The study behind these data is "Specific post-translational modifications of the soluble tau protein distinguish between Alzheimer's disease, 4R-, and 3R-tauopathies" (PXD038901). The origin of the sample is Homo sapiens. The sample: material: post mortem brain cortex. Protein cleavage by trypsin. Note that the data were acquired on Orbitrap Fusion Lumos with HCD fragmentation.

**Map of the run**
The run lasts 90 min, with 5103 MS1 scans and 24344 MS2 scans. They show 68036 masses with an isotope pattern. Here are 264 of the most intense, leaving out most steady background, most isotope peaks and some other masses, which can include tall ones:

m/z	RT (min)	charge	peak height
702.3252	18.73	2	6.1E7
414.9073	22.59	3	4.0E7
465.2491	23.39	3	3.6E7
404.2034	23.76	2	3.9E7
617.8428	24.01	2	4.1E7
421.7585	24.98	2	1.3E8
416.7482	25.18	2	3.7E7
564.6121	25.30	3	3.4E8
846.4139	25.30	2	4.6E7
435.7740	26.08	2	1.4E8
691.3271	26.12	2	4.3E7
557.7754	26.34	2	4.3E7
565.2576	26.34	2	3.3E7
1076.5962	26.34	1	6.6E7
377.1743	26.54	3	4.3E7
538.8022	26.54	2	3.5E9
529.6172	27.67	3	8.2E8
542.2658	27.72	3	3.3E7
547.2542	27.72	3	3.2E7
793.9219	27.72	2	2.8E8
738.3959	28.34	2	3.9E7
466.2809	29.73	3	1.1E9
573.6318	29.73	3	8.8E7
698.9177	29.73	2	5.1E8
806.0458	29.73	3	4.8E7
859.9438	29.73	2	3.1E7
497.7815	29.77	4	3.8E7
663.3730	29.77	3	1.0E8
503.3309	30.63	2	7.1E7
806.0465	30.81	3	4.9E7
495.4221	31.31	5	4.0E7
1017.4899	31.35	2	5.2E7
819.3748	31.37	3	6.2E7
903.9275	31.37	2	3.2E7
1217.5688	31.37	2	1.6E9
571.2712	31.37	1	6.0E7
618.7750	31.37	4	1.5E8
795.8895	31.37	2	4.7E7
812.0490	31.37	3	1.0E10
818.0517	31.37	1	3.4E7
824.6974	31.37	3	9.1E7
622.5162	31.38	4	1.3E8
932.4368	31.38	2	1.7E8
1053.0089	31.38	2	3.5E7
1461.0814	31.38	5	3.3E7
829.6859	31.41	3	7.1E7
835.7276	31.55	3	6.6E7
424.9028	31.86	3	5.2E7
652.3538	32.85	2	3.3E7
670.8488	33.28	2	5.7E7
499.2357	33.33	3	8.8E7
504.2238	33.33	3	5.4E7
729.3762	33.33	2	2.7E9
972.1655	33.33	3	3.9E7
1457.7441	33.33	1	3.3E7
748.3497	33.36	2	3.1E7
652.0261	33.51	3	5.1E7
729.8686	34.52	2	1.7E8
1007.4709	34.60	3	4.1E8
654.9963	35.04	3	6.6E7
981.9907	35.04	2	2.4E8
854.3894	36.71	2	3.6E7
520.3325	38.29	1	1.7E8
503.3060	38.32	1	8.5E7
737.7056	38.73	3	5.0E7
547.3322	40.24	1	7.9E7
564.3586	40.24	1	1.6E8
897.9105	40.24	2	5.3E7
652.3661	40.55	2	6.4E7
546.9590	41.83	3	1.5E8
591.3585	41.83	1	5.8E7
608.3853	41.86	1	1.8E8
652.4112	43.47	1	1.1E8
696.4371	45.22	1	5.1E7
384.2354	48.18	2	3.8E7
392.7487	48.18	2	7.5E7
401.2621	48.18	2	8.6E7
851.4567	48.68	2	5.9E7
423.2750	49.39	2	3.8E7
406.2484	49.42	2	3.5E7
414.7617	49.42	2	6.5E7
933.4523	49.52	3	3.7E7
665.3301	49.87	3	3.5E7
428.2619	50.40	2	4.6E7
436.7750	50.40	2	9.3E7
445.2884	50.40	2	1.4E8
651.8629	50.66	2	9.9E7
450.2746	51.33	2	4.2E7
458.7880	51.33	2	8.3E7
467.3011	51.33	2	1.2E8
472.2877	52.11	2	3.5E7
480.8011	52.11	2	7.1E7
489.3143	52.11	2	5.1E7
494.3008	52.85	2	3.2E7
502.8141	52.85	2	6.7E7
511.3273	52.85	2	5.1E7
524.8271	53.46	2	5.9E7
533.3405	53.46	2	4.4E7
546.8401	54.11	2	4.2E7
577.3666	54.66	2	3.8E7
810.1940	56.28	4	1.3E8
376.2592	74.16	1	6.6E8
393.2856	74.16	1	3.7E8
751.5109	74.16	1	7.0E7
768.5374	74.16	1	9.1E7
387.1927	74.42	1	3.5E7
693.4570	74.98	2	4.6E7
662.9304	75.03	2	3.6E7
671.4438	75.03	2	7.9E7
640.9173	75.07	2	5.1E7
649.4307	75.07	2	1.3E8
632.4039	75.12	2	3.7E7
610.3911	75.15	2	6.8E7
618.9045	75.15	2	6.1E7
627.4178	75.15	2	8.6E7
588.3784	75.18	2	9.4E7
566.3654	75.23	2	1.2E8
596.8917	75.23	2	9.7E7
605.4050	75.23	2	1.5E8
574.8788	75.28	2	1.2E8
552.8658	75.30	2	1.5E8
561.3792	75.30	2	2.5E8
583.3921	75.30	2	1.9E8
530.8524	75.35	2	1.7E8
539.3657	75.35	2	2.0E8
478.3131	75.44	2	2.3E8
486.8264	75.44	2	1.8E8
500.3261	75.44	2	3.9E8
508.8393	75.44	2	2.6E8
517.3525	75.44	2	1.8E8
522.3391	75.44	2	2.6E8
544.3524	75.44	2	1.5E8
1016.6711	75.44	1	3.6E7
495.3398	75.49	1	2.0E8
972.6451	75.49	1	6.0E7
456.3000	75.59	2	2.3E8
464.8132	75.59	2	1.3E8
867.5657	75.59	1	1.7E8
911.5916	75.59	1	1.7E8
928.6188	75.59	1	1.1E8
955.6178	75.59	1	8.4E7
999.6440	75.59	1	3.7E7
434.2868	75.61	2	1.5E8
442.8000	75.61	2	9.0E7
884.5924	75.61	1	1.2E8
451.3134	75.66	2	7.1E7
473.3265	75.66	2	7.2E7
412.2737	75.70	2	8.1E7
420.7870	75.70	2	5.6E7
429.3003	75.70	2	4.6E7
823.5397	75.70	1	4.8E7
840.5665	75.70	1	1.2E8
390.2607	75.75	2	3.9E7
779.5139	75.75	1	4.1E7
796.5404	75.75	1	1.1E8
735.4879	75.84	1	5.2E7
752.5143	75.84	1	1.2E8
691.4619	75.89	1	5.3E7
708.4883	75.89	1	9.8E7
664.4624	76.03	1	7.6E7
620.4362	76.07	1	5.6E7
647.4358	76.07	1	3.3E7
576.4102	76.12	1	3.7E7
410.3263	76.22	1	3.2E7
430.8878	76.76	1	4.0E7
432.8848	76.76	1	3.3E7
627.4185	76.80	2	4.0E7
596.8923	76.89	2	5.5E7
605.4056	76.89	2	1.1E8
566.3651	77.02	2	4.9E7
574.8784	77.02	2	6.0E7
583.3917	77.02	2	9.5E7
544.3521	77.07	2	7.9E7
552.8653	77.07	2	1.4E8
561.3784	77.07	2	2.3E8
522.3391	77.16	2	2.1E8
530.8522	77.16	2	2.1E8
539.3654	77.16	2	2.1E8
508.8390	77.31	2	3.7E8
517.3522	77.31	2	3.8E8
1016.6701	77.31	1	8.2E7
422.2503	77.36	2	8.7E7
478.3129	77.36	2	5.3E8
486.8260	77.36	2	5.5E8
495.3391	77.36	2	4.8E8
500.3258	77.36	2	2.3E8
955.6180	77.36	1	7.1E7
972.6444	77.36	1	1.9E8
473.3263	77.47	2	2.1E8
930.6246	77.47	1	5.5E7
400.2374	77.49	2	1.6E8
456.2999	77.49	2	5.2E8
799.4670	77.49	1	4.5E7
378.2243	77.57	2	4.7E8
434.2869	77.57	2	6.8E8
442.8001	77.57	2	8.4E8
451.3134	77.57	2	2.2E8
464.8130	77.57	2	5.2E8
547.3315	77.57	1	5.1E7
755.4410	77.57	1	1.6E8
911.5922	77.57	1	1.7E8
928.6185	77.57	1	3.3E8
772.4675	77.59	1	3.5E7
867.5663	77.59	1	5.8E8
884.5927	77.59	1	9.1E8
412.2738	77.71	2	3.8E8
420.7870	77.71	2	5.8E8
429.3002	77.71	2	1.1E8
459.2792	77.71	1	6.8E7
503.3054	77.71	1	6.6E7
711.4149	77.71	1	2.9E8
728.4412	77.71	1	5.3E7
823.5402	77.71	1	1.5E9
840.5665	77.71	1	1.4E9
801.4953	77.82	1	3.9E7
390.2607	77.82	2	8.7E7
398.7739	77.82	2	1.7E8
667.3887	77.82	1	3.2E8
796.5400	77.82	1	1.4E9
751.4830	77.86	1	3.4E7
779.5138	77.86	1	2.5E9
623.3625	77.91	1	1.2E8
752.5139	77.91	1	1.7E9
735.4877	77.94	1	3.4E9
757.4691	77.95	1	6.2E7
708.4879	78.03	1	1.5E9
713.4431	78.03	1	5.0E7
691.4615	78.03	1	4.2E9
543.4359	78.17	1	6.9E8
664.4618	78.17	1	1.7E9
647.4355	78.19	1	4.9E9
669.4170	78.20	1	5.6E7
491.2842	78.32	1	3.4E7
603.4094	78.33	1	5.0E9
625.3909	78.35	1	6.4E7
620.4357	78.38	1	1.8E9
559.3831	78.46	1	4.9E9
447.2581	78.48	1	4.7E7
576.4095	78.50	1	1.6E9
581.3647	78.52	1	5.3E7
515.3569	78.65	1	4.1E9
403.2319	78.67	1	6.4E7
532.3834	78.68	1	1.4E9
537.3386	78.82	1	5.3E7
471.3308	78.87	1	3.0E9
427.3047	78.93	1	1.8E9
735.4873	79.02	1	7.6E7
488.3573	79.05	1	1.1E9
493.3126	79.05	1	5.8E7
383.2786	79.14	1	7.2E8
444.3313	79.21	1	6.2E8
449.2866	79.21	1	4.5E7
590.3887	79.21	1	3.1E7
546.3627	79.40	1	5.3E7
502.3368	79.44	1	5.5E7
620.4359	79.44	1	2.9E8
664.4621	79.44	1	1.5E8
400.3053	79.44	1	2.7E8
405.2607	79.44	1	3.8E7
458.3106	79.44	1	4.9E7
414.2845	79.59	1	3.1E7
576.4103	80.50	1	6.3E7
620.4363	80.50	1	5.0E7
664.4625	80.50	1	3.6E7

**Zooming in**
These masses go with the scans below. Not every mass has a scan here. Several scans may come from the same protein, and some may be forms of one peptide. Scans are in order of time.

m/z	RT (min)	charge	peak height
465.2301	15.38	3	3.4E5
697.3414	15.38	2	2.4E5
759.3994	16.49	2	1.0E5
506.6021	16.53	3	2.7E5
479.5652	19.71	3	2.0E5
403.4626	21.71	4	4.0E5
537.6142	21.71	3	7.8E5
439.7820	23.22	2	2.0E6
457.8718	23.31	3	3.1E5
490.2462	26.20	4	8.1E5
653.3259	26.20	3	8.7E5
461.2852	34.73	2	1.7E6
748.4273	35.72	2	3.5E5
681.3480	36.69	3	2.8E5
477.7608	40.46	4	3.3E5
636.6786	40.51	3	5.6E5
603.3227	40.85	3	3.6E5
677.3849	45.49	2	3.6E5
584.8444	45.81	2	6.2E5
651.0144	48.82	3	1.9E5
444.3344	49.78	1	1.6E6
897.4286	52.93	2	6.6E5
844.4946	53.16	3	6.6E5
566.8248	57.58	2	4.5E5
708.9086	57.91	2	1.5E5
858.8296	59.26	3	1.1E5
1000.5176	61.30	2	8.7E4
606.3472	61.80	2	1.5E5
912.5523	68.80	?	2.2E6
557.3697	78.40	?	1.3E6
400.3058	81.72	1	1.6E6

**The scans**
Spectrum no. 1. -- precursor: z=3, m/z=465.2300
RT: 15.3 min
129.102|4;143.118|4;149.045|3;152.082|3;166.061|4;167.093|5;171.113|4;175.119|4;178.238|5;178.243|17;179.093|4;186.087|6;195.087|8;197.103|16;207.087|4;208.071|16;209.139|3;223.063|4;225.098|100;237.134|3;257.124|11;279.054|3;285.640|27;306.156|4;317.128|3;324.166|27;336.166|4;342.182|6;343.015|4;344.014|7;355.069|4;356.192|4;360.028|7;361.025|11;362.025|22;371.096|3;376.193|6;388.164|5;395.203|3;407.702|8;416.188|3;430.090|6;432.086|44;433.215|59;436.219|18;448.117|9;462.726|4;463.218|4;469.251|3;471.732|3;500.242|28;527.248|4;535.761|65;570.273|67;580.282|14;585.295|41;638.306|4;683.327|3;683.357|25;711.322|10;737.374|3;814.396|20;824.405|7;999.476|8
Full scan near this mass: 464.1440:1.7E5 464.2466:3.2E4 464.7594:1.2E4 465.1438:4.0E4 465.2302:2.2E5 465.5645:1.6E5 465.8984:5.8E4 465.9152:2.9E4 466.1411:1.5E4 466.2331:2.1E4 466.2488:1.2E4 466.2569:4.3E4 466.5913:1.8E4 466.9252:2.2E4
Peptide: SHVAGQMLHGGGSR 99%
Protein: Carnitine O-acetyltransferase (CRAT, P43155)
Assignments:
143.118  internal-VA-CO
167.093  internal-HG-CO
171.113  internal-VA
175.119  y1
186.087  internal-GQ
195.087  internal-HG
197.103  a2
207.087  b2-H2O
209.139  internal-HV-CO
225.098  b2
237.134  internal-HV
257.124  internal-AGQ
285.640  y6^2
306.156  b3-H2O
317.128  internal-GQM
324.166  b3
342.182  y7^2
356.192  internal-VAGQ
376.193  y4
388.164  internal-AGQM
395.203  b4
407.702  y8^2
416.188  y5-NH3
433.215  y5
436.219  y13^3
462.726  y9-H2O^2
463.218  y9-NH3^2
471.732  y9^2
500.242  y10^2
527.248  y11-NH3^2
535.761  y11^2
570.273  y6
580.282  b6
585.295  y12^2
683.327  a7
683.357  y7
711.322  b7
814.396  y8
824.405  b8
999.476  y10

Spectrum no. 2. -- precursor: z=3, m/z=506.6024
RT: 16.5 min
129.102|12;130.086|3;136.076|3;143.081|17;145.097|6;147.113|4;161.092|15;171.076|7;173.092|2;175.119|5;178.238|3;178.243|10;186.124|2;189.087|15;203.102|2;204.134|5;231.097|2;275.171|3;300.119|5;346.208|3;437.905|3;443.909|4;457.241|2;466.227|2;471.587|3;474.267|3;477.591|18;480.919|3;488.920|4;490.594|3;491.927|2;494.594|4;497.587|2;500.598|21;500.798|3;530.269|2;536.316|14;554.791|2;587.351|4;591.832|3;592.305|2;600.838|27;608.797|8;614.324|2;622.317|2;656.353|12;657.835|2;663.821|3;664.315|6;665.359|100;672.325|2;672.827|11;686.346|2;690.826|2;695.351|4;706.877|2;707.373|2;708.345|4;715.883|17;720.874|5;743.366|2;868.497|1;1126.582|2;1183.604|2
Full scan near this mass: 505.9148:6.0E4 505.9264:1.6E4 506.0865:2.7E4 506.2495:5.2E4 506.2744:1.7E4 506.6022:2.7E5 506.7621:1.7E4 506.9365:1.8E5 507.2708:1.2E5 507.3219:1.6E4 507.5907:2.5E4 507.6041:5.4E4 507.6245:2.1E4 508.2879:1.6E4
Peptide: STEEARKELQAAGK 99%
Protein: Glucose-6-phosphate isomerase (GPI, P06744)
Assignments:
129.102  y1-H2O
130.086  y1-NH3
143.081  internal-AA
147.113  y1
161.092  a2
171.076  b2-H2O
186.124  y2-H2O
189.087  b2
203.102  internal-TE-CO
204.134  y2
231.097  internal-TE
275.171  y3
300.119  b3-H2O
346.208  y4
443.909  y12^3
457.241  y5-NH3
466.227  b8^2
474.267  y5
477.591  y13^3
500.598  p-H2O^3
500.798  y9^2
536.316  y10^2
587.351  y6
591.832  y11-H2O^2
600.838  y11^2
622.317  b11^2
656.353  y12-H2O^2
657.835  b12^2
665.359  y12^2
686.346  b13^2
706.877  y13-H2O^2
707.373  y13-NH3^2
715.883  y13^2

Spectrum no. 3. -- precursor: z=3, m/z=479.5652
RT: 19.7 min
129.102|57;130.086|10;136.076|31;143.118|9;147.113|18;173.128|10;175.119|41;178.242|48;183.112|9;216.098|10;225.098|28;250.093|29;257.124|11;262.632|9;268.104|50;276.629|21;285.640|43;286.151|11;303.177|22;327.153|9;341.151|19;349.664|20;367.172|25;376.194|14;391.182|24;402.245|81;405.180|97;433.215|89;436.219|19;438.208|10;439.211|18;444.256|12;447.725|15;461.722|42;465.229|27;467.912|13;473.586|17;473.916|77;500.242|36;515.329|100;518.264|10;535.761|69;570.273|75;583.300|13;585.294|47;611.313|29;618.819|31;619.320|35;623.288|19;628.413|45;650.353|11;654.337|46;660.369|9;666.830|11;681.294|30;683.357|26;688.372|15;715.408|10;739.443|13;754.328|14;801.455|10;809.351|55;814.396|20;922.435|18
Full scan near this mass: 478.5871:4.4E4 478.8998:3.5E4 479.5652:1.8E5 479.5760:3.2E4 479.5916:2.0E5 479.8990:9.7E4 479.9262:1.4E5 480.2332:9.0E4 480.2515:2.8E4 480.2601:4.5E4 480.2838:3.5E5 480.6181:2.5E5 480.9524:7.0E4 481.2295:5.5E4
Against scan 1, the neutral mass is about 43.01 Da heavier. Recurring here: that scan's y6, y6^2, y7, y8, y10^2, y11^2, y12^2 and y13^3. Moved by the same mass: that scan's b2 to 268.104, b3 to 367.172, b4 to 438.208, b6 to 623.288, b7 to 754.328.
Peptide: [Carbamyl]-SHVAGQMLHGGGSR 85%
Protein: Carnitine O-acetyltransferase (CRAT, P43155)
Assignments:
175.119  y1
250.093  b2-H2O
257.124  internal-AGQ
268.104  b2
285.640  y6^2
367.172  b3
376.194  y4
433.215  y5
436.219  y13^3
438.208  b4
439.211  internal-MLHG
500.242  y10^2
535.761  y11^2
570.273  y6
585.294  y12^2
623.288  b6
683.357  y7
754.328  b7
814.396  y8

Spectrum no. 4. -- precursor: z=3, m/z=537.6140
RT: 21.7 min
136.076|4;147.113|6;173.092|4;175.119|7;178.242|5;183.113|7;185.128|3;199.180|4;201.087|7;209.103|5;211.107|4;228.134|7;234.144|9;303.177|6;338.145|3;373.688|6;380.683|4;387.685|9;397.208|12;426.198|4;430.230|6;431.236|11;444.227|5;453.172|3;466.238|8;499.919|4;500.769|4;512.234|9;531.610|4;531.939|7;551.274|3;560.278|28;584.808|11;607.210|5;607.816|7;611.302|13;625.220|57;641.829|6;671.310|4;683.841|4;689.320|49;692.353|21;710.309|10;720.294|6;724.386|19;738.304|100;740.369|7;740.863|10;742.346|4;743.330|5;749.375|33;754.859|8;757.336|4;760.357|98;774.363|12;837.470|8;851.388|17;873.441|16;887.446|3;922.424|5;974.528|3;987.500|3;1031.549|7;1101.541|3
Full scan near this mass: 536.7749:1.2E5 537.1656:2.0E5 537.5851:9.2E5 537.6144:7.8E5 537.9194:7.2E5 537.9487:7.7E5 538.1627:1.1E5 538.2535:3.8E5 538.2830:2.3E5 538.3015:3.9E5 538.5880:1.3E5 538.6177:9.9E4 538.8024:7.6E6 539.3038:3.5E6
Peptide: LNTNHGHILVDYSK 99%
Protein: Glucose-6-phosphate isomerase (GPI, P06744)
Assignments:
136.076  imm(Y)
147.113  y1
211.107  b2-NH3
228.134  b2
234.144  y2
387.685  b7^2
397.208  y3
426.198  b4-NH3
444.227  b8^2
499.919  y13^3
500.769  b9^2
512.234  y4
531.610  p-H2O^3
531.939  p-NH3^3
584.808  y10^2
607.816  b11^2
611.302  y5
641.829  y11^2
683.841  y12-NH3^2
692.353  y12^2
724.386  y6
740.369  y13-H2O^2
740.863  y13-NH3^2
749.375  y13^2
757.336  b7-NH3
774.363  b7
837.470  y7
887.446  b8
974.528  y8
1031.549  y9

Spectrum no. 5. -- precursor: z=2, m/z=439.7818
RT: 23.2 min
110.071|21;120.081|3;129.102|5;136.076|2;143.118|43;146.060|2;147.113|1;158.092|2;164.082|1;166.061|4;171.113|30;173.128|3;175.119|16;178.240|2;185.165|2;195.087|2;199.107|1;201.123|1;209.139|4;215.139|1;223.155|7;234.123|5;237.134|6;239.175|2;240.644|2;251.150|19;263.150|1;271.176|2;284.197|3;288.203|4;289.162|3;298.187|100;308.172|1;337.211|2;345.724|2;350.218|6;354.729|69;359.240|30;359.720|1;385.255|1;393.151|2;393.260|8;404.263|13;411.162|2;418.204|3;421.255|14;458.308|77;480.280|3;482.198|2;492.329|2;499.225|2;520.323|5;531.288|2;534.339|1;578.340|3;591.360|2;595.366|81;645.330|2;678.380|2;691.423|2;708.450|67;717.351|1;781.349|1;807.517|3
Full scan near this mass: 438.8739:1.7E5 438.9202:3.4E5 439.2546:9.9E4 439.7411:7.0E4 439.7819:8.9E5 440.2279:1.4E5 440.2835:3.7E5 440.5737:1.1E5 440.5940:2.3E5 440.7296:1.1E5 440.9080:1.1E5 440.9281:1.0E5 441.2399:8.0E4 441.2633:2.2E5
Peptide: AVLHVALR 99%
Protein: Glucose-6-phosphate isomerase (GPI, P06744)
Assignments:
110.071  imm(H)
143.118  a2
158.092  y1-NH3
171.113  b2
175.119  y1
209.139  internal-HV-CO
223.155  internal-LH-CO
237.134  internal-HV
251.150  internal-LH
271.176  y2-NH3
284.197  b3
288.203  y2
298.187  y5^2
308.172  internal-HVA
350.218  internal-VLH
354.729  y6^2
359.240  y3
393.260  a4
404.263  y7^2
421.255  b4
458.308  y4
492.329  a5
520.323  b5
578.340  y5-NH3
591.360  b6
595.366  y5
691.423  y6-NH3
708.450  y6
807.517  y7
Likely interfering peptide: HGESAWNLENR [z=3] - b2 195.087, y2 289.162, b4 411.162, y3 418.204, b5 482.198, y4 531.288, y5 645.330

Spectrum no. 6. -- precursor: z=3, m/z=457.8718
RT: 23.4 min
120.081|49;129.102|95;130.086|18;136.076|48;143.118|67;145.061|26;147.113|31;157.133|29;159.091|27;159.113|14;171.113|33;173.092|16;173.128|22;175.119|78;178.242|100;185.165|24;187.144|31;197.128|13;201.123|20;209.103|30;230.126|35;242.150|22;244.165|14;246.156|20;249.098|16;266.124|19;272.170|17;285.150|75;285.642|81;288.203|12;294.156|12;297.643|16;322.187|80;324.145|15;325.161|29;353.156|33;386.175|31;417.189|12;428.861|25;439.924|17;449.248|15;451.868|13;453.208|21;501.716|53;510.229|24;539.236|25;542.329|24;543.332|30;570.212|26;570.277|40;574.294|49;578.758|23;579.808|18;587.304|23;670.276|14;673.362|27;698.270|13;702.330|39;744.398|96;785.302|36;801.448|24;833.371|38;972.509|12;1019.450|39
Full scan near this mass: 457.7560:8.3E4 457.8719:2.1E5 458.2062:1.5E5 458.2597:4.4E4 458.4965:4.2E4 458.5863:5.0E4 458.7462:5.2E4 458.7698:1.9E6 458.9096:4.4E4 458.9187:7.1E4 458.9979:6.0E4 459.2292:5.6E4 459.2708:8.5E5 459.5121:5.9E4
Peptide: SGAHWMDQHFR 99%
Protein: Glucose-6-phosphate isomerase (GPI, P06744)
Assignments:
120.081  imm(F)
145.061  b2
159.091  imm(W)
175.119  y1
230.126  y3^2
266.124  internal-GAH
285.642  y4-NH3^2
294.156  y4^2
322.187  y2
325.161  a4
353.156  b4
386.175  y8^3
417.189  y6^2
428.861  y10^3
451.868  p-H2O^3
501.716  y7-NH3^2
510.229  y7^2
539.236  b5
570.212  internal-HWMD
570.277  y4-NH3
578.758  y8^2
587.304  y4
670.276  b6
702.330  y5
785.302  b7
833.371  y6
1019.450  y7

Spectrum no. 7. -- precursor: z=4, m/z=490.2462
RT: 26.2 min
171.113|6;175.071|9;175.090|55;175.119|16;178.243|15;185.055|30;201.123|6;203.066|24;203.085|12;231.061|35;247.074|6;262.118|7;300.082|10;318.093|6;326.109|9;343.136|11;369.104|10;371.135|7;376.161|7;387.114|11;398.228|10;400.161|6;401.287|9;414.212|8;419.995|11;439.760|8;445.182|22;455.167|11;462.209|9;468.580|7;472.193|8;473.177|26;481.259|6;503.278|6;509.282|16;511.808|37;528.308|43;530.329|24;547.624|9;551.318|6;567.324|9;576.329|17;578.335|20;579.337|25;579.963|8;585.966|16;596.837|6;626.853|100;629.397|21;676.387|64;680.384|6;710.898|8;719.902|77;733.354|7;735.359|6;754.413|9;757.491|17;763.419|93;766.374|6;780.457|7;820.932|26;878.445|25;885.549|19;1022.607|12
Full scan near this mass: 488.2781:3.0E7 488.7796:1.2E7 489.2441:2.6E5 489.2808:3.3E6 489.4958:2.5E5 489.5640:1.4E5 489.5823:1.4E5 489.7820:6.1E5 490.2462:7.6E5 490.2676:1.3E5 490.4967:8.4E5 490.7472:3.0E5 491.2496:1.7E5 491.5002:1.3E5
Peptide: AMDDSSVTEHQKVELLR 99%
Protein: Carnitine O-acetyltransferase (CRAT, P43155)
Assignments:
175.071  internal-SS
175.090  a2
175.119  y1
185.055  internal-DS-H2O
201.123  internal-VT
203.066  internal-DS
203.085  b2
231.061  internal-DD
247.074  internal-MD
300.082  internal-DDS-H2O
318.093  internal-DDS
401.287  y3
509.282  y13^3
511.808  y8^2
530.329  y4
547.624  y14^3
567.324  y9-H2O^2
576.329  y9^2
585.966  y15^3
626.853  y10^2
629.397  y5
676.387  y11^2
710.898  y12-H2O^2
719.902  y12^2
754.413  y13-H2O^2
757.491  y6
763.419  y13^2
820.932  y14^2
878.445  y15^2
885.549  y7
1022.607  y8

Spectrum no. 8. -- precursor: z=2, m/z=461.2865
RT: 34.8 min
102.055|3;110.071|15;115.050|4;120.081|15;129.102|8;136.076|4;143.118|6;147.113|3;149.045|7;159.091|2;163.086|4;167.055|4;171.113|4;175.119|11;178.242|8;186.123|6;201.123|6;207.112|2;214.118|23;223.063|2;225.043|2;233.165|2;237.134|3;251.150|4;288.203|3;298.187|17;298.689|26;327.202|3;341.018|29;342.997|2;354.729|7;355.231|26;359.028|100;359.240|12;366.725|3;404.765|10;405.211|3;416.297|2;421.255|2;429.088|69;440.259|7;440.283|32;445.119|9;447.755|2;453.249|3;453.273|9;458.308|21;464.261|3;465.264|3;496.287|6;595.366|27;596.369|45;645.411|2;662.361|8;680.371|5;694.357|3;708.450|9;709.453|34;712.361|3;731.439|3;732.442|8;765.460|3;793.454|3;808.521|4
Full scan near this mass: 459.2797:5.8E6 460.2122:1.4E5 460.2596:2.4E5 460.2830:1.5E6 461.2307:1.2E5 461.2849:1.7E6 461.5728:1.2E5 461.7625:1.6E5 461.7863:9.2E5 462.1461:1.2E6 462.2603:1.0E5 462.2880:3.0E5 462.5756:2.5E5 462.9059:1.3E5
Compared with scan 5, this peptide measures about 43.01 Da heavier. Recurring here: scan 5's y1, y2, y3, y4, y5, y5^2, y6 and y6^2. Shifted by that mass: scan 5's b2 to 214.118, b3 to 327.202, b4 to 464.261.
Peptide: [Carbamyl]-AVLHVALR 85%
Protein: Glucose-6-phosphate isomerase (GPI, P06744)
Assignments:
110.071  imm(H)
115.050  b1
175.119  y1
186.123  a2
214.118  b2
288.203  y2
298.187  y5^2
327.202  b3
354.729  y6^2
359.240  y3
421.255  internal-LHVA
458.308  y4
464.261  b4
595.366  y5
708.450  y6

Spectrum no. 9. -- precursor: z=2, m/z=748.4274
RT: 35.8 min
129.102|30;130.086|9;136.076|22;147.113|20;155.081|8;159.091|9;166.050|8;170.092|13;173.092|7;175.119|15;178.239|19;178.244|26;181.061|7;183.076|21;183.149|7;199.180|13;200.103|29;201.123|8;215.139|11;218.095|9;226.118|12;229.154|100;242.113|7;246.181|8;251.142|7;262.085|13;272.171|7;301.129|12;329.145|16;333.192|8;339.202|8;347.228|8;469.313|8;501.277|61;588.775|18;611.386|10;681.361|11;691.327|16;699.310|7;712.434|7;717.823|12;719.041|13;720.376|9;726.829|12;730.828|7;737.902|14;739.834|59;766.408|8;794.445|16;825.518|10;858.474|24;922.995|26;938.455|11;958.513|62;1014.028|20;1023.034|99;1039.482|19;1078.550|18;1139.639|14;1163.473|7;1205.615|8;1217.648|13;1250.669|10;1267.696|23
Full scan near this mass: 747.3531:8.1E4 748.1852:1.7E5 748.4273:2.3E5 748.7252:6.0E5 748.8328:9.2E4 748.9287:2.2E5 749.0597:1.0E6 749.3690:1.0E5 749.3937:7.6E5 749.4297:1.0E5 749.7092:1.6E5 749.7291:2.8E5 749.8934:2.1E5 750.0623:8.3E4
Peptide: NKIIAATIENAQPI 90%
Protein: Keratin, type I cytoskeletal 16 (KRT16, P08779) (or a close relative)
Assignments:
226.118  b2-NH3
229.154  y2
339.202  b3-NH3
469.313  b4
611.386  b6
712.434  b7
766.408  y7-H2O
825.518  b8
1139.639  b11
1250.669  b12-NH3
1267.696  b12

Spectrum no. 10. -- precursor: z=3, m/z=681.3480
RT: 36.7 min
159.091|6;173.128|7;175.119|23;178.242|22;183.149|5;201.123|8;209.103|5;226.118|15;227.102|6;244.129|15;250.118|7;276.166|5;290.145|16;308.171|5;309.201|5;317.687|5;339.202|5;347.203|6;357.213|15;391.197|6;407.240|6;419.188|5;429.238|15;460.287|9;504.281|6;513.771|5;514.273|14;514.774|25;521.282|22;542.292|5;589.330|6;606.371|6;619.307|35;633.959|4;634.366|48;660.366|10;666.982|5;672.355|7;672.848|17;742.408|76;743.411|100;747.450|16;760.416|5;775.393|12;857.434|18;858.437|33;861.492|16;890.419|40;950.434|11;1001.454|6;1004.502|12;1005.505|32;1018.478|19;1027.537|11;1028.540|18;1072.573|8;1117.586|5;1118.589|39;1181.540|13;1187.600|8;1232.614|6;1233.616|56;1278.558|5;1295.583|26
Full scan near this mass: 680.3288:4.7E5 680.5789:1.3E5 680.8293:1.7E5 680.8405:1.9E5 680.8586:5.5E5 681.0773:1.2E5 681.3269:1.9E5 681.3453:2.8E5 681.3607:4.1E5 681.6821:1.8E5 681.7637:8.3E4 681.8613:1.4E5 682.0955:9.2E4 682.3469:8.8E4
Peptide: HAVVNLINYQDDAELATR 99%
Protein: Catenin beta-1 (CTNNB1, P35222)
Assignments:
175.119  y1
209.103  b2
276.166  y2
308.171  b3
317.687  b6^2
347.203  y3
391.197  internal-INY
407.240  b4
460.287  y4
504.281  internal-LINY
521.282  b5
589.330  y5
606.371  a6
634.366  b6
660.366  y6
747.450  b7
775.393  y7
861.492  b8
890.419  y8
1001.454  y9-NH3
1018.478  y9
1181.540  y10
1278.558  y11-NH3
1295.583  y11

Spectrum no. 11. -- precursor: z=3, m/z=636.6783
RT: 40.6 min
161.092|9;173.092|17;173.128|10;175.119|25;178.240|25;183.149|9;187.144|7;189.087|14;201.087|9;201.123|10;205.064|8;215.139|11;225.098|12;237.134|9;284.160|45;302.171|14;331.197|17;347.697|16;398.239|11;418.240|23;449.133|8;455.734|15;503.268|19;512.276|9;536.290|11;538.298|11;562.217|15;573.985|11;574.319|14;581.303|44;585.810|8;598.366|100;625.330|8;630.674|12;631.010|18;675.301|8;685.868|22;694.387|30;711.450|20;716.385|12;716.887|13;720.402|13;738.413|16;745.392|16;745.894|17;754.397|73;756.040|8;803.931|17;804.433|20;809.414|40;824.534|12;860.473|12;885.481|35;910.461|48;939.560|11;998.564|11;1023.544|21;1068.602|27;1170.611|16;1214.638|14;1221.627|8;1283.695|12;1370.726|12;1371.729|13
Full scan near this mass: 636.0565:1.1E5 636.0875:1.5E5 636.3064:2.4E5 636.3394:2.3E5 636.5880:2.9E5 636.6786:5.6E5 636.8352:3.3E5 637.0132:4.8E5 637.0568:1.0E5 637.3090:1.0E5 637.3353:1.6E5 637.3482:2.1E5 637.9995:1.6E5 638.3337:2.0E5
Peptide: STLVHSLFLTDLYKDR 99%
Protein: Septin-5 (SEPTIN5, Q99719)
Assignments:
161.092  a2
173.128  internal-SL-CO
175.119  y1
187.144  internal-TL-CO
189.087  b2
201.123  internal-SL
215.139  internal-TL
225.098  internal-HS
237.134  internal-VH
284.160  b3-H2O
302.171  b3
347.697  y5^2
418.240  y3
455.734  y7^2
503.268  y8-H2O^2
512.276  y8^2
536.290  y13^3
538.298  b5
573.985  y14^3
574.319  y14^3+i
581.303  y4
585.810  y9^2
625.330  b6
630.674  p-H2O^3
631.010  p-H2O^3+i
685.868  y11^2
694.387  y5
720.402  b7-H2O
738.413  b7
745.392  y12-H2O^2
745.894  b13^2
754.397  y12^2
803.931  y13^2
804.433  y13^2+i
809.414  y6
860.473  y14^2
885.481  b8
910.461  y7
998.564  b9
1023.544  y8
1170.611  y9
1214.638  b11
1283.695  y10
1370.726  y11
1371.729  y11+i

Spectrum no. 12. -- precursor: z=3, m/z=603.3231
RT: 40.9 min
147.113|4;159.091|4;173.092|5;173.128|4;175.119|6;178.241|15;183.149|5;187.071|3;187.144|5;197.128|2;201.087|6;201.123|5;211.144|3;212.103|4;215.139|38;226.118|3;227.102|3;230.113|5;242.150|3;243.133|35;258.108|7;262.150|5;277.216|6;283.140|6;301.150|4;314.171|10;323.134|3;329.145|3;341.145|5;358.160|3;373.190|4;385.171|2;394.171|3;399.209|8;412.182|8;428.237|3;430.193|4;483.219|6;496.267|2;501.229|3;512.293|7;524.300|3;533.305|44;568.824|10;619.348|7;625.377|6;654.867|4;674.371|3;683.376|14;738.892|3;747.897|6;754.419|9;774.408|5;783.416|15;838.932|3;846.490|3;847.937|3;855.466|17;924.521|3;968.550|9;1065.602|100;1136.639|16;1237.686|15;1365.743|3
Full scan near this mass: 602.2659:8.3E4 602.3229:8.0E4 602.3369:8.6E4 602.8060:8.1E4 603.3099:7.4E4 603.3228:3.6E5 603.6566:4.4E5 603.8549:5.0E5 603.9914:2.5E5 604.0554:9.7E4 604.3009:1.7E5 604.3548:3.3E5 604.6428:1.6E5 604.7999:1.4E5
Peptide: IEAEGATAPLTELLHSR 99%
Protein: Catenin beta-1 (CTNNB1, P35222)
Assignments:
173.092  internal-AT
175.119  y1
183.149  internal-PL-CO
187.071  internal-EG
201.087  internal-EA
211.144  internal-PL
212.103  internal-GAT-H2O
215.139  a2
230.113  internal-GAT
243.133  b2
258.108  internal-AEG
262.150  y2
301.150  internal-GATA
314.171  b3
329.145  internal-AEGA
399.209  y3
428.237  y7^2
512.293  y4
524.300  y9-H2O^2
533.305  y9^2
568.824  y10^2
619.348  y11^2
625.377  y5
654.867  y12^2
674.371  y13-H2O^2
683.376  y13^2
738.892  y14-H2O^2
747.897  y14^2
754.419  y6
774.408  y15-H2O^2
783.416  y15^2
838.932  y16-H2O^2
847.937  y16^2
855.466  y7
968.550  y8
1065.602  y9
1136.639  y10
1237.686  y11
1365.743  y13

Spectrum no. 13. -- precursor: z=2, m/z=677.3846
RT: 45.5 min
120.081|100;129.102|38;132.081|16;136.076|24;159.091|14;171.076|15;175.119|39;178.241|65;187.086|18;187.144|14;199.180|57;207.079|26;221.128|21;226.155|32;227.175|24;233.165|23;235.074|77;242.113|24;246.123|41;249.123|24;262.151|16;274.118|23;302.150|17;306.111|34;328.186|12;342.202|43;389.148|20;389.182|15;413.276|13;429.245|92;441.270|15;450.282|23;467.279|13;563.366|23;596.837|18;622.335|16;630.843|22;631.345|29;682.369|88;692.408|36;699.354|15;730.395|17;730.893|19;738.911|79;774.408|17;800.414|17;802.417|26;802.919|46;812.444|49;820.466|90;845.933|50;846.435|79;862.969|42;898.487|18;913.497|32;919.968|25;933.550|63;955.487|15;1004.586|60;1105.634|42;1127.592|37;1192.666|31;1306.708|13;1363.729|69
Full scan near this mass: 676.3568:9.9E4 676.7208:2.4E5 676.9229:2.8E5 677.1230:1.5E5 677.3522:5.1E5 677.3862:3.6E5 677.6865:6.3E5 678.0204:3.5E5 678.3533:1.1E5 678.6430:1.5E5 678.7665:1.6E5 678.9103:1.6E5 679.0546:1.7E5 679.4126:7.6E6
Peptide: ILDVLEEIPKNA 99%
Protein: NADH dehydrogenase [ubiquinone] 1 alpha subcomplex subunit 5 (NDUFA5, Q16718)
Assignments:
199.180  a2
227.175  b2
342.202  b3
413.276  a4
429.245  y4
441.270  b4
800.414  y7
812.444  b7
913.497  y8
1127.592  y10

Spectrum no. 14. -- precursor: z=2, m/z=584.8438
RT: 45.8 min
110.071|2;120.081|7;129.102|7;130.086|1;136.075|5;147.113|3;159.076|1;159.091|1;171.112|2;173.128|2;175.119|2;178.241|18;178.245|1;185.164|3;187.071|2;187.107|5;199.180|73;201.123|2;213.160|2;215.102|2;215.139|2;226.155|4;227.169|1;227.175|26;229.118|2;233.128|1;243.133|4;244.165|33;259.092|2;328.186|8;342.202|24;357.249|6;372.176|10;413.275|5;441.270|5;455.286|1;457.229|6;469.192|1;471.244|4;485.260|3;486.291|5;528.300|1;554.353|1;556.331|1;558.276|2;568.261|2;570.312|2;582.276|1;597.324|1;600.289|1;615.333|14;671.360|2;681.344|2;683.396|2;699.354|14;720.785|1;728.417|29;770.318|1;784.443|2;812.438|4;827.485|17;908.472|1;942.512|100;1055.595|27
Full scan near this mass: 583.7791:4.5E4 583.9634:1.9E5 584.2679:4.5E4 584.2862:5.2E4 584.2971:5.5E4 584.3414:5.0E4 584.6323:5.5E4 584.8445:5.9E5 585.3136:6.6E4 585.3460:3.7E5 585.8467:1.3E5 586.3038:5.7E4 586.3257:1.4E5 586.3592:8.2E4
Compared with scan 13, the neutral mass is about 185.08 Da lighter. The peaks in common include that scan's b2, b3, b4 and b7. Moved by the same mass: that scan's y4 to 244.165 (y2 here), y7 to 615.333 (y5 here), y8 to 728.417 (y6 here), y10 to 942.512 (y8 here).
Peptide: ILDVLEEIPK 99%
Protein: NADH dehydrogenase [ubiquinone] 1 alpha subcomplex subunit 5 (NDUFA5, Q16718)
Assignments:
129.102  y1-H2O
130.086  y1-NH3
147.113  y1
185.164  internal-VL-CO
187.107  internal-DV-CO
199.180  a2
201.123  internal-LD-CO
213.160  internal-VL
215.102  internal-DV
215.139  internal-LE-CO
226.155  y2-H2O
227.175  b2
229.118  internal-LD
243.133  internal-LE
244.165  y2
259.092  internal-EE
328.186  internal-LDV
342.202  b3
357.249  y3
372.176  internal-LEE
413.275  a4
441.270  b4
457.229  internal-DVLE
471.244  internal-VLEE
485.260  internal-LEEI
486.291  y4
528.300  y9^2
554.353  b5
597.324  y5-H2O
615.333  y5
683.396  b6
728.417  y6
784.443  a7
812.438  b7
827.485  y7
942.512  y8
1055.595  y9

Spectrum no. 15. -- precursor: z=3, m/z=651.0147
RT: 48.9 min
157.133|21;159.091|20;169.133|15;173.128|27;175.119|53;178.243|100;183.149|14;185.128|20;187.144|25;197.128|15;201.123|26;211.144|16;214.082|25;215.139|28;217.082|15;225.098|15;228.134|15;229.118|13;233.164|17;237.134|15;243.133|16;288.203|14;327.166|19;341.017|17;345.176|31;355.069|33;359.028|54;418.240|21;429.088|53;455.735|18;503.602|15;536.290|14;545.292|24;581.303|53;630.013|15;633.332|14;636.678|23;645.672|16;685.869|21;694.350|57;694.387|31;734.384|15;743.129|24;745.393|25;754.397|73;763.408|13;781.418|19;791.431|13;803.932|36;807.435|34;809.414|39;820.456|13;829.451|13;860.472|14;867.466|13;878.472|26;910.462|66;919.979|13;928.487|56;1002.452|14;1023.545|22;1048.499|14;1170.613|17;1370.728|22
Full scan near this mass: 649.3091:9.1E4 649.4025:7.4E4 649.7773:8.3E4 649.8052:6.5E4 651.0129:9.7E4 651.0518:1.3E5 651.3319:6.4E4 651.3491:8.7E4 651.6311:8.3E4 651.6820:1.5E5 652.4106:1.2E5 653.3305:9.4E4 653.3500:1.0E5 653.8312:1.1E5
Compared with scan 11, this peptide measures about 43.01 Da heavier. Shared peaks include that scan's y7, y7^2, y8, y9, y12^2, y13^2, y13^3 and y14^2. Shifted by that mass: that scan's b3 to 345.176, b5 to 581.303, b7 to 781.418, b8 to 928.487.
Peptide: [Carbamyl]-STLVHSLFLTDLYKDR 70%
Protein: Septin-5 (SEPTIN5, Q99719), if the peptide is right
Assignments:
173.128  internal-SL-CO
175.119  y1
187.144  internal-TL-CO
197.128  internal-TL-H2O
201.123  internal-SL
214.082  b2-H2O
215.139  internal-TL
217.082  internal-TD
225.098  internal-HS
229.118  internal-DL
237.134  internal-VH
327.166  b3-H2O
345.176  b3
418.240  y3
455.735  y7^2
536.290  y13^3
581.303  b5
685.869  b12^2
694.387  y5
745.393  y12-H2O^2
754.397  y12^2
763.408  b7-H2O
781.418  b7
803.932  y13^2
809.414  y6
860.472  y14^2
910.462  y7
928.487  b8
1023.545  y8
1170.613  y9
1370.728  b12

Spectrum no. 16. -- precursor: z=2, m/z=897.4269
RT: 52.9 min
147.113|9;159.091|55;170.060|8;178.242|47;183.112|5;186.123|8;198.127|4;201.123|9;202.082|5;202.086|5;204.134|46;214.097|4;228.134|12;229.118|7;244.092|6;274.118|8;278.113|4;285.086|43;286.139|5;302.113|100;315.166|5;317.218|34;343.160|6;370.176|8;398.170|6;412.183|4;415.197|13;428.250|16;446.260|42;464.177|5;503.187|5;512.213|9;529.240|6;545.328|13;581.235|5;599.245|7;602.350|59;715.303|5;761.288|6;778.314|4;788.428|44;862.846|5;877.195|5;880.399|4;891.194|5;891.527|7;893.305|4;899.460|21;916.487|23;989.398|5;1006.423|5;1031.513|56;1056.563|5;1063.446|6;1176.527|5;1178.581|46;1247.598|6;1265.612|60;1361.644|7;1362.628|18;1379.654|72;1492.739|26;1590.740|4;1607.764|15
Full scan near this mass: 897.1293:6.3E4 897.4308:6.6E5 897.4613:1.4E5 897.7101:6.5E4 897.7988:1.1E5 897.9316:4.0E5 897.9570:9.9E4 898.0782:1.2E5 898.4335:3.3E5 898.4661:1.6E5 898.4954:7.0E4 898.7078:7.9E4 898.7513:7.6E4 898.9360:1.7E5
Peptide: WDINSFDQWGVELGK 99%
Protein: Glucose-6-phosphate isomerase (GPI, P06744)
Assignments:
147.113  y1
159.091  imm(W)
186.123  y2-H2O
201.123  internal-DI-CO
202.082  internal-NS
204.134  y2
228.134  internal-IN
229.118  internal-DI
244.092  internal-DQ
274.118  a2
286.139  internal-GVE
302.113  b2
315.166  internal-INS
317.218  y3
343.160  internal-DIN
415.197  b3
428.250  y4-H2O
446.260  y4
464.177  internal-NSFD
512.213  b4-NH3
529.240  b4
545.328  y5
599.245  b5-NH3
602.350  y6
788.428  y7
899.460  y8-NH3
916.487  y8
989.398  b8-NH3
1006.423  b8
1031.513  y9
1178.581  y10
1247.598  y11-H2O
1265.612  y11
1361.644  y12-H2O
1362.628  y12-NH3
1379.654  y12
1492.739  y13
1607.764  y14

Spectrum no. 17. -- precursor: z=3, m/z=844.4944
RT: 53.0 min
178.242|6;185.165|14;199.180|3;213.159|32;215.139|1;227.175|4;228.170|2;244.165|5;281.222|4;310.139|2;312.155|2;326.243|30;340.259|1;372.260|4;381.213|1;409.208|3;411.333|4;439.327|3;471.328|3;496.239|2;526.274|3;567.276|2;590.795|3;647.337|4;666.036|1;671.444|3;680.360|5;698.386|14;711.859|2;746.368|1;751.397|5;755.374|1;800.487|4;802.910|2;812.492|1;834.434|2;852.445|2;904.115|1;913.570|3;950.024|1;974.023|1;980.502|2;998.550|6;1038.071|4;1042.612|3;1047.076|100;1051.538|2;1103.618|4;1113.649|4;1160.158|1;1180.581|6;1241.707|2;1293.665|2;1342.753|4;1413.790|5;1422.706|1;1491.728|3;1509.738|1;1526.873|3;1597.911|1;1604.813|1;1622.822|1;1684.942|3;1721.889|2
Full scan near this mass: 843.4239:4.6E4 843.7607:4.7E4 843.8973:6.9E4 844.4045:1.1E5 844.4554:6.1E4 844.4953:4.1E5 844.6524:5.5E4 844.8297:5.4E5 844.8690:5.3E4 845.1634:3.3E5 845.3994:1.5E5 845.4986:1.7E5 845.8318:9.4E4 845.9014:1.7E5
Peptide: VLLLPPDVSALATQAEIESIVKPK 99%
Protein: Reticulon-4 (RTN4, Q9NQC3)
Assignments:
185.165  a2
199.180  internal-LL-CO
213.159  b2
227.175  internal-LL
228.170  internal-VK
244.165  y2
310.139  internal-PPD
312.155  internal-PDV
326.243  b3
340.259  internal-LLL
372.260  y3
409.208  internal-PPDV
411.333  a4
439.327  b4
471.328  y4
496.239  internal-PPDVS
567.276  internal-PPDVSA
671.444  y6
800.487  y7
913.570  y8
950.024  y18^2
998.550  y19^2
1038.071  y20-H2O^2
1042.612  y9
1047.076  y20^2
1103.618  y21^2
1113.649  y10
1160.158  y22^2
1241.707  y11
1342.753  y12
1413.790  y13
1526.873  y14
1597.911  y15
1684.942  y16

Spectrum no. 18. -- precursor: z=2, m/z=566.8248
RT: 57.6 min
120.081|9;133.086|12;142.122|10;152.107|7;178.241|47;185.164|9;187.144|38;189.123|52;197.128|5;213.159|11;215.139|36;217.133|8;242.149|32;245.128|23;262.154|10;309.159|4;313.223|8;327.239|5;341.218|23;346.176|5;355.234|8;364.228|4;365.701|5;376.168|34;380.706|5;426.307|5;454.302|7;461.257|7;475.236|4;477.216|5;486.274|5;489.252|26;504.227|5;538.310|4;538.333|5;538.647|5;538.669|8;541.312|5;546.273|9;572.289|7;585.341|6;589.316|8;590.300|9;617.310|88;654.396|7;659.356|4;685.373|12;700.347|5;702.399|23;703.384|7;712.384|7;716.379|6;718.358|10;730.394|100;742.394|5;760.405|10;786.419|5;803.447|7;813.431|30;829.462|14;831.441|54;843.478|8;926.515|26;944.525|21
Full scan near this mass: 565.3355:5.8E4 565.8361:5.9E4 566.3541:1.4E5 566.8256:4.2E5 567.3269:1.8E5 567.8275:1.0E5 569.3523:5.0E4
Peptide: LTPFMLGALVA 99%
Protein: Glucose-6-phosphate isomerase (GPI, P06744)
Assignments:
120.081  imm(F)
187.144  a2
189.123  y2
197.128  b2-H2O
215.139  b2
242.149  internal-LGA
341.218  internal-GALV
346.176  internal-TPF
355.234  y4-H2O
376.168  internal-PFM
477.216  internal-TPFM
489.252  internal-PFML
546.273  internal-PFMLG
572.289  b5-H2O
590.300  b5
617.310  internal-PFMLGA
685.373  b6-H2O
703.384  b6
742.394  b7-H2O
760.405  b7
803.447  a8
813.431  b8-H2O
831.441  b8
926.515  b9-H2O
944.525  b9

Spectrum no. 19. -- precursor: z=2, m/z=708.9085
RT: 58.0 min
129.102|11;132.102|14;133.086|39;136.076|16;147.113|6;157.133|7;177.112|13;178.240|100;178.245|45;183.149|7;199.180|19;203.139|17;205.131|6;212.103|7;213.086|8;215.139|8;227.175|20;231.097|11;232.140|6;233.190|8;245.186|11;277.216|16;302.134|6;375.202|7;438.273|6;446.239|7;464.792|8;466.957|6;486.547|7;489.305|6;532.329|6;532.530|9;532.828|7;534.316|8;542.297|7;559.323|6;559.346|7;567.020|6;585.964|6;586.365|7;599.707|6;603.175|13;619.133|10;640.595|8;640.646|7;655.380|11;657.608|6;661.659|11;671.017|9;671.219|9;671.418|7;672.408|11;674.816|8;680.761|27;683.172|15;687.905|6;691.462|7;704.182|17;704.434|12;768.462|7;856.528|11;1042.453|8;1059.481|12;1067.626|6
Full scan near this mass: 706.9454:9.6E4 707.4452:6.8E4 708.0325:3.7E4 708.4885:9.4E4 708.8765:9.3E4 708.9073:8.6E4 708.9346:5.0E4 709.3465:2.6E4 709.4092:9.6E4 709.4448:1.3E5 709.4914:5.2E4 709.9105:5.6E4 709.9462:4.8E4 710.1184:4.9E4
Peptide: ILLANFLAQTEAL 90%
Protein: Glucose-6-phosphate isomerase (GPI, P06744)
Assignments:
132.102  y1
199.180  a2
203.139  y2
227.175  b2
655.380  b6-NH3
672.408  b6
768.462  b7-NH3
856.528  b8
1067.626  b10-H2O

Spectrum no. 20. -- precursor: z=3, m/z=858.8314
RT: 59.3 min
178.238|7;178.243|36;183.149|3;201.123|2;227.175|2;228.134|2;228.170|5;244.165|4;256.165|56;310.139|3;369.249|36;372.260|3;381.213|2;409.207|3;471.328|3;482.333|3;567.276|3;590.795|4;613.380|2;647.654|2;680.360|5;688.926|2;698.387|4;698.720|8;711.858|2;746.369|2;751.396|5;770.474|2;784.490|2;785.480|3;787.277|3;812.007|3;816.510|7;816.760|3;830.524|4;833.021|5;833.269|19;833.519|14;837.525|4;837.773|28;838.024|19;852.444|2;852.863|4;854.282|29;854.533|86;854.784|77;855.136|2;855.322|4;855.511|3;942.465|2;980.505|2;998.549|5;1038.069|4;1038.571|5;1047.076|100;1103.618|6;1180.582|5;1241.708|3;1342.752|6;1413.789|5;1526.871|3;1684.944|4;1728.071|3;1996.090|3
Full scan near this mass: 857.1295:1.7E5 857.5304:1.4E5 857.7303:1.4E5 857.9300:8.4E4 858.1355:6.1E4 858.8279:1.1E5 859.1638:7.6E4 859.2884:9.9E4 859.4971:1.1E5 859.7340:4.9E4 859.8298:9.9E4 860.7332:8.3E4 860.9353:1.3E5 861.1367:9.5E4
Against scan 17, this peptide measures about 43.01 Da heavier. The peaks in common include that scan's y11, y12, y13, y14, y16, y19^2, y20^2 and y21^2. Moved by the same mass: scan 17's b2 to 256.165, b3 to 369.249, b4 to 482.333.
Peptide: [Carbamyl]-VLLLPPDVSALATQAEIESIVKPK 85%
Protein: Reticulon-4 (RTN4, Q9NQC3)
Assignments:
228.170  a2
244.165  y2
256.165  b2
310.139  internal-PPD
369.249  b3
372.260  y3
409.207  internal-PPDV
471.328  y4
482.333  b4
567.276  internal-PPDVSA
998.549  y19^2
1038.069  y20-H2O^2
1038.571  y20-NH3^2
1047.076  y20^2
1103.618  y21^2
1241.708  y11
1342.752  y12
1413.789  y13
1526.871  y14
1684.944  y16
1996.090  y19

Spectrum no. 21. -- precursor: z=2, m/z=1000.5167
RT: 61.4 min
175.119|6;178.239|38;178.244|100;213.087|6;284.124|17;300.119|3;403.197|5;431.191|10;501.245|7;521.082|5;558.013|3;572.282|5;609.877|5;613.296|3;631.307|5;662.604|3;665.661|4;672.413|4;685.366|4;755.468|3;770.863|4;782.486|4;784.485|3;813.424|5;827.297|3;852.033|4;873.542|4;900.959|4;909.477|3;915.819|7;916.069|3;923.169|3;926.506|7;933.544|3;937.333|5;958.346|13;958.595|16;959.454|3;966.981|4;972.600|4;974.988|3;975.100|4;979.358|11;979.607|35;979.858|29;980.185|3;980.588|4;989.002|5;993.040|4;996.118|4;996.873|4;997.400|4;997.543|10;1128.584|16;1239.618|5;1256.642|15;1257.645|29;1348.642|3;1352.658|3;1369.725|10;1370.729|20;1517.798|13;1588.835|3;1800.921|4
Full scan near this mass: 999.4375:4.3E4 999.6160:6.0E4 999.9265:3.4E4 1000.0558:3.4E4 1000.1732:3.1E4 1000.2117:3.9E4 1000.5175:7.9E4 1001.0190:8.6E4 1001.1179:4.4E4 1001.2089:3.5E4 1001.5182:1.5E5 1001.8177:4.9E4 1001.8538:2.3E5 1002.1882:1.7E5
Peptide: LSPDAFIQMALQLAYYR 99%
Protein: Carnitine O-acetyltransferase (CRAT, P43155)
Assignments:
175.119  y1
501.245  y3
572.282  y4
613.296  b6-H2O
631.307  b6
685.366  y5
813.424  y6
909.477  y7-NH3
926.506  y7
997.543  y8
1128.584  y9
1239.618  y10-NH3
1256.642  y10
1369.725  y11

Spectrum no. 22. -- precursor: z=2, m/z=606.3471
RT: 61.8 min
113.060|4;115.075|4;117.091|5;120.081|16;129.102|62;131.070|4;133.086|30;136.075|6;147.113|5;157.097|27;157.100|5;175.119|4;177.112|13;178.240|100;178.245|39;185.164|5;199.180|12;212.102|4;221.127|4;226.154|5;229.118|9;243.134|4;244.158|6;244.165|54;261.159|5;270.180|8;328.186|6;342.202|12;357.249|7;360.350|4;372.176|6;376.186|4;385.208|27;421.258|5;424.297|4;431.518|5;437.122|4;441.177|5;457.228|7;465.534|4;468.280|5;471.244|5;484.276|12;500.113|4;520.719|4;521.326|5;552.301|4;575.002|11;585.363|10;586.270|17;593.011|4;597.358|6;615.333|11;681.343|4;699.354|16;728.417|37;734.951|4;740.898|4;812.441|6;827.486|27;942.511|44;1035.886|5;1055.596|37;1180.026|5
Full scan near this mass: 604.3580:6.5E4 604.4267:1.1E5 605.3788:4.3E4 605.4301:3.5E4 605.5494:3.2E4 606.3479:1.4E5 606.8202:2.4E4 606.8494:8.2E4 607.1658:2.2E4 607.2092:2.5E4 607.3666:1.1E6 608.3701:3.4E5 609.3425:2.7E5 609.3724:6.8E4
Against scan 14, this peptide measures about 43.01 Da heavier. Recurring here: scan 14's y1, y2, y3, y5, y6, y7, y8 and y9. Moved by the same mass: scan 14's b2 to 270.180, b3 to 385.208, b4 to 484.276, b5 to 597.358.
Peptide: [Carbamyl]-ILDVLEEIPK 90%
Protein: NADH dehydrogenase [ubiquinone] 1 alpha subcomplex subunit 5 (NDUFA5, Q16718)
Assignments:
129.102  a1
147.113  y1
157.097  b1
226.154  y2-H2O
229.118  internal-LD
243.134  internal-LE
244.165  y2
270.180  b2
328.186  internal-LDV
342.202  internal-VLE
357.249  y3
372.176  internal-LEE
385.208  b3
457.228  internal-DVLE
468.280  y4-H2O
471.244  internal-VLEE
484.276  b4
597.358  b5
615.333  y5
728.417  y6
827.486  y7
942.511  y8
1055.596  y9

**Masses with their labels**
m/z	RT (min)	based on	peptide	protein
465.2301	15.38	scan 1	SHVAGQMLHGGGSR	CRAT
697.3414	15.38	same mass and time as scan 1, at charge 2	SHVAGQMLHGGGSR	CRAT
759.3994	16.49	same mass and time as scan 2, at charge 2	STEEARKELQAAGK	GPI
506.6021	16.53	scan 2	STEEARKELQAAGK	GPI
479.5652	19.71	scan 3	[Carbamyl]-SHVAGQMLHGGGSR	CRAT
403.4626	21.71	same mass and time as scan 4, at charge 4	LNTNHGHILVDYSK	GPI
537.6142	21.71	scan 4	LNTNHGHILVDYSK	GPI
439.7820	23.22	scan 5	AVLHVALR	GPI
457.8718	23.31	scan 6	SGAHWMDQHFR	GPI
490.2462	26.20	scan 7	AMDDSSVTEHQKVELLR	CRAT
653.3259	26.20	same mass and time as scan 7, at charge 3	AMDDSSVTEHQKVELLR	CRAT
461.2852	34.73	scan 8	[Carbamyl]-AVLHVALR	GPI
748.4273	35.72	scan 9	NKIIAATIENAQPI	KRT16 (or a close relative)
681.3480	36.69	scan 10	HAVVNLINYQDDAELATR	CTNNB1
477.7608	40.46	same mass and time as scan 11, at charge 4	STLVHSLFLTDLYKDR	SEPTIN5
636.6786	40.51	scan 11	STLVHSLFLTDLYKDR	SEPTIN5
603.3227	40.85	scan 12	IEAEGATAPLTELLHSR	CTNNB1
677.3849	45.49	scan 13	ILDVLEEIPKNA	NDUFA5
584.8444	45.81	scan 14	ILDVLEEIPK	NDUFA5
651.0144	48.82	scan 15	[Carbamyl]-STLVHSLFLTDLYKDR (uncertain)	SEPTIN5, if the peptide is right
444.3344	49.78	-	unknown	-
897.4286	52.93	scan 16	WDINSFDQWGVELGK	GPI
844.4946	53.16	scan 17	VLLLPPDVSALATQAEIESIVKPK	RTN4
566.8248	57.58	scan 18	LTPFMLGALVA	GPI
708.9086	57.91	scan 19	ILLANFLAQTEAL	GPI
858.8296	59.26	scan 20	[Carbamyl]-VLLLPPDVSALATQAEIESIVKPK	RTN4
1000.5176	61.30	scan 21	LSPDAFIQMALQLAYYR	CRAT
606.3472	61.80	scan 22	[Carbamyl]-ILDVLEEIPK	NDUFA5
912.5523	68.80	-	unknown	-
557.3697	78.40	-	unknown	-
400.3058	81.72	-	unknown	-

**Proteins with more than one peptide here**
- Scans 1, 3, 7 and 21: 3 peptides of Carnitine O-acetyltransferase (CRAT, P43155). These scans cover residues 302-315, 427-443 and 481-497 of its 626 residues.
- Scans 2, 4, 5, 6, 8, 16, 18 and 19: 7 peptides of Glucose-6-phosphate isomerase (GPI, P06744). These scans cover residues 44-57, 97-104, 298-308, 424-436, 441-454, 482-492 and 505-519 of its 558 residues.
- Scans 10 and 12: 2 peptides of Catenin beta-1 (CTNNB1, P35222). These scans cover residues 134-151 and 631-647 of its 781 residues.
- Scans 13, 14 and 22: 2 peptides of NADH dehydrogenase [ubiquinone] 1 alpha subcomplex subunit 5 (NDUFA5, Q16718). These scans cover residues 31-42 of its 116 residues.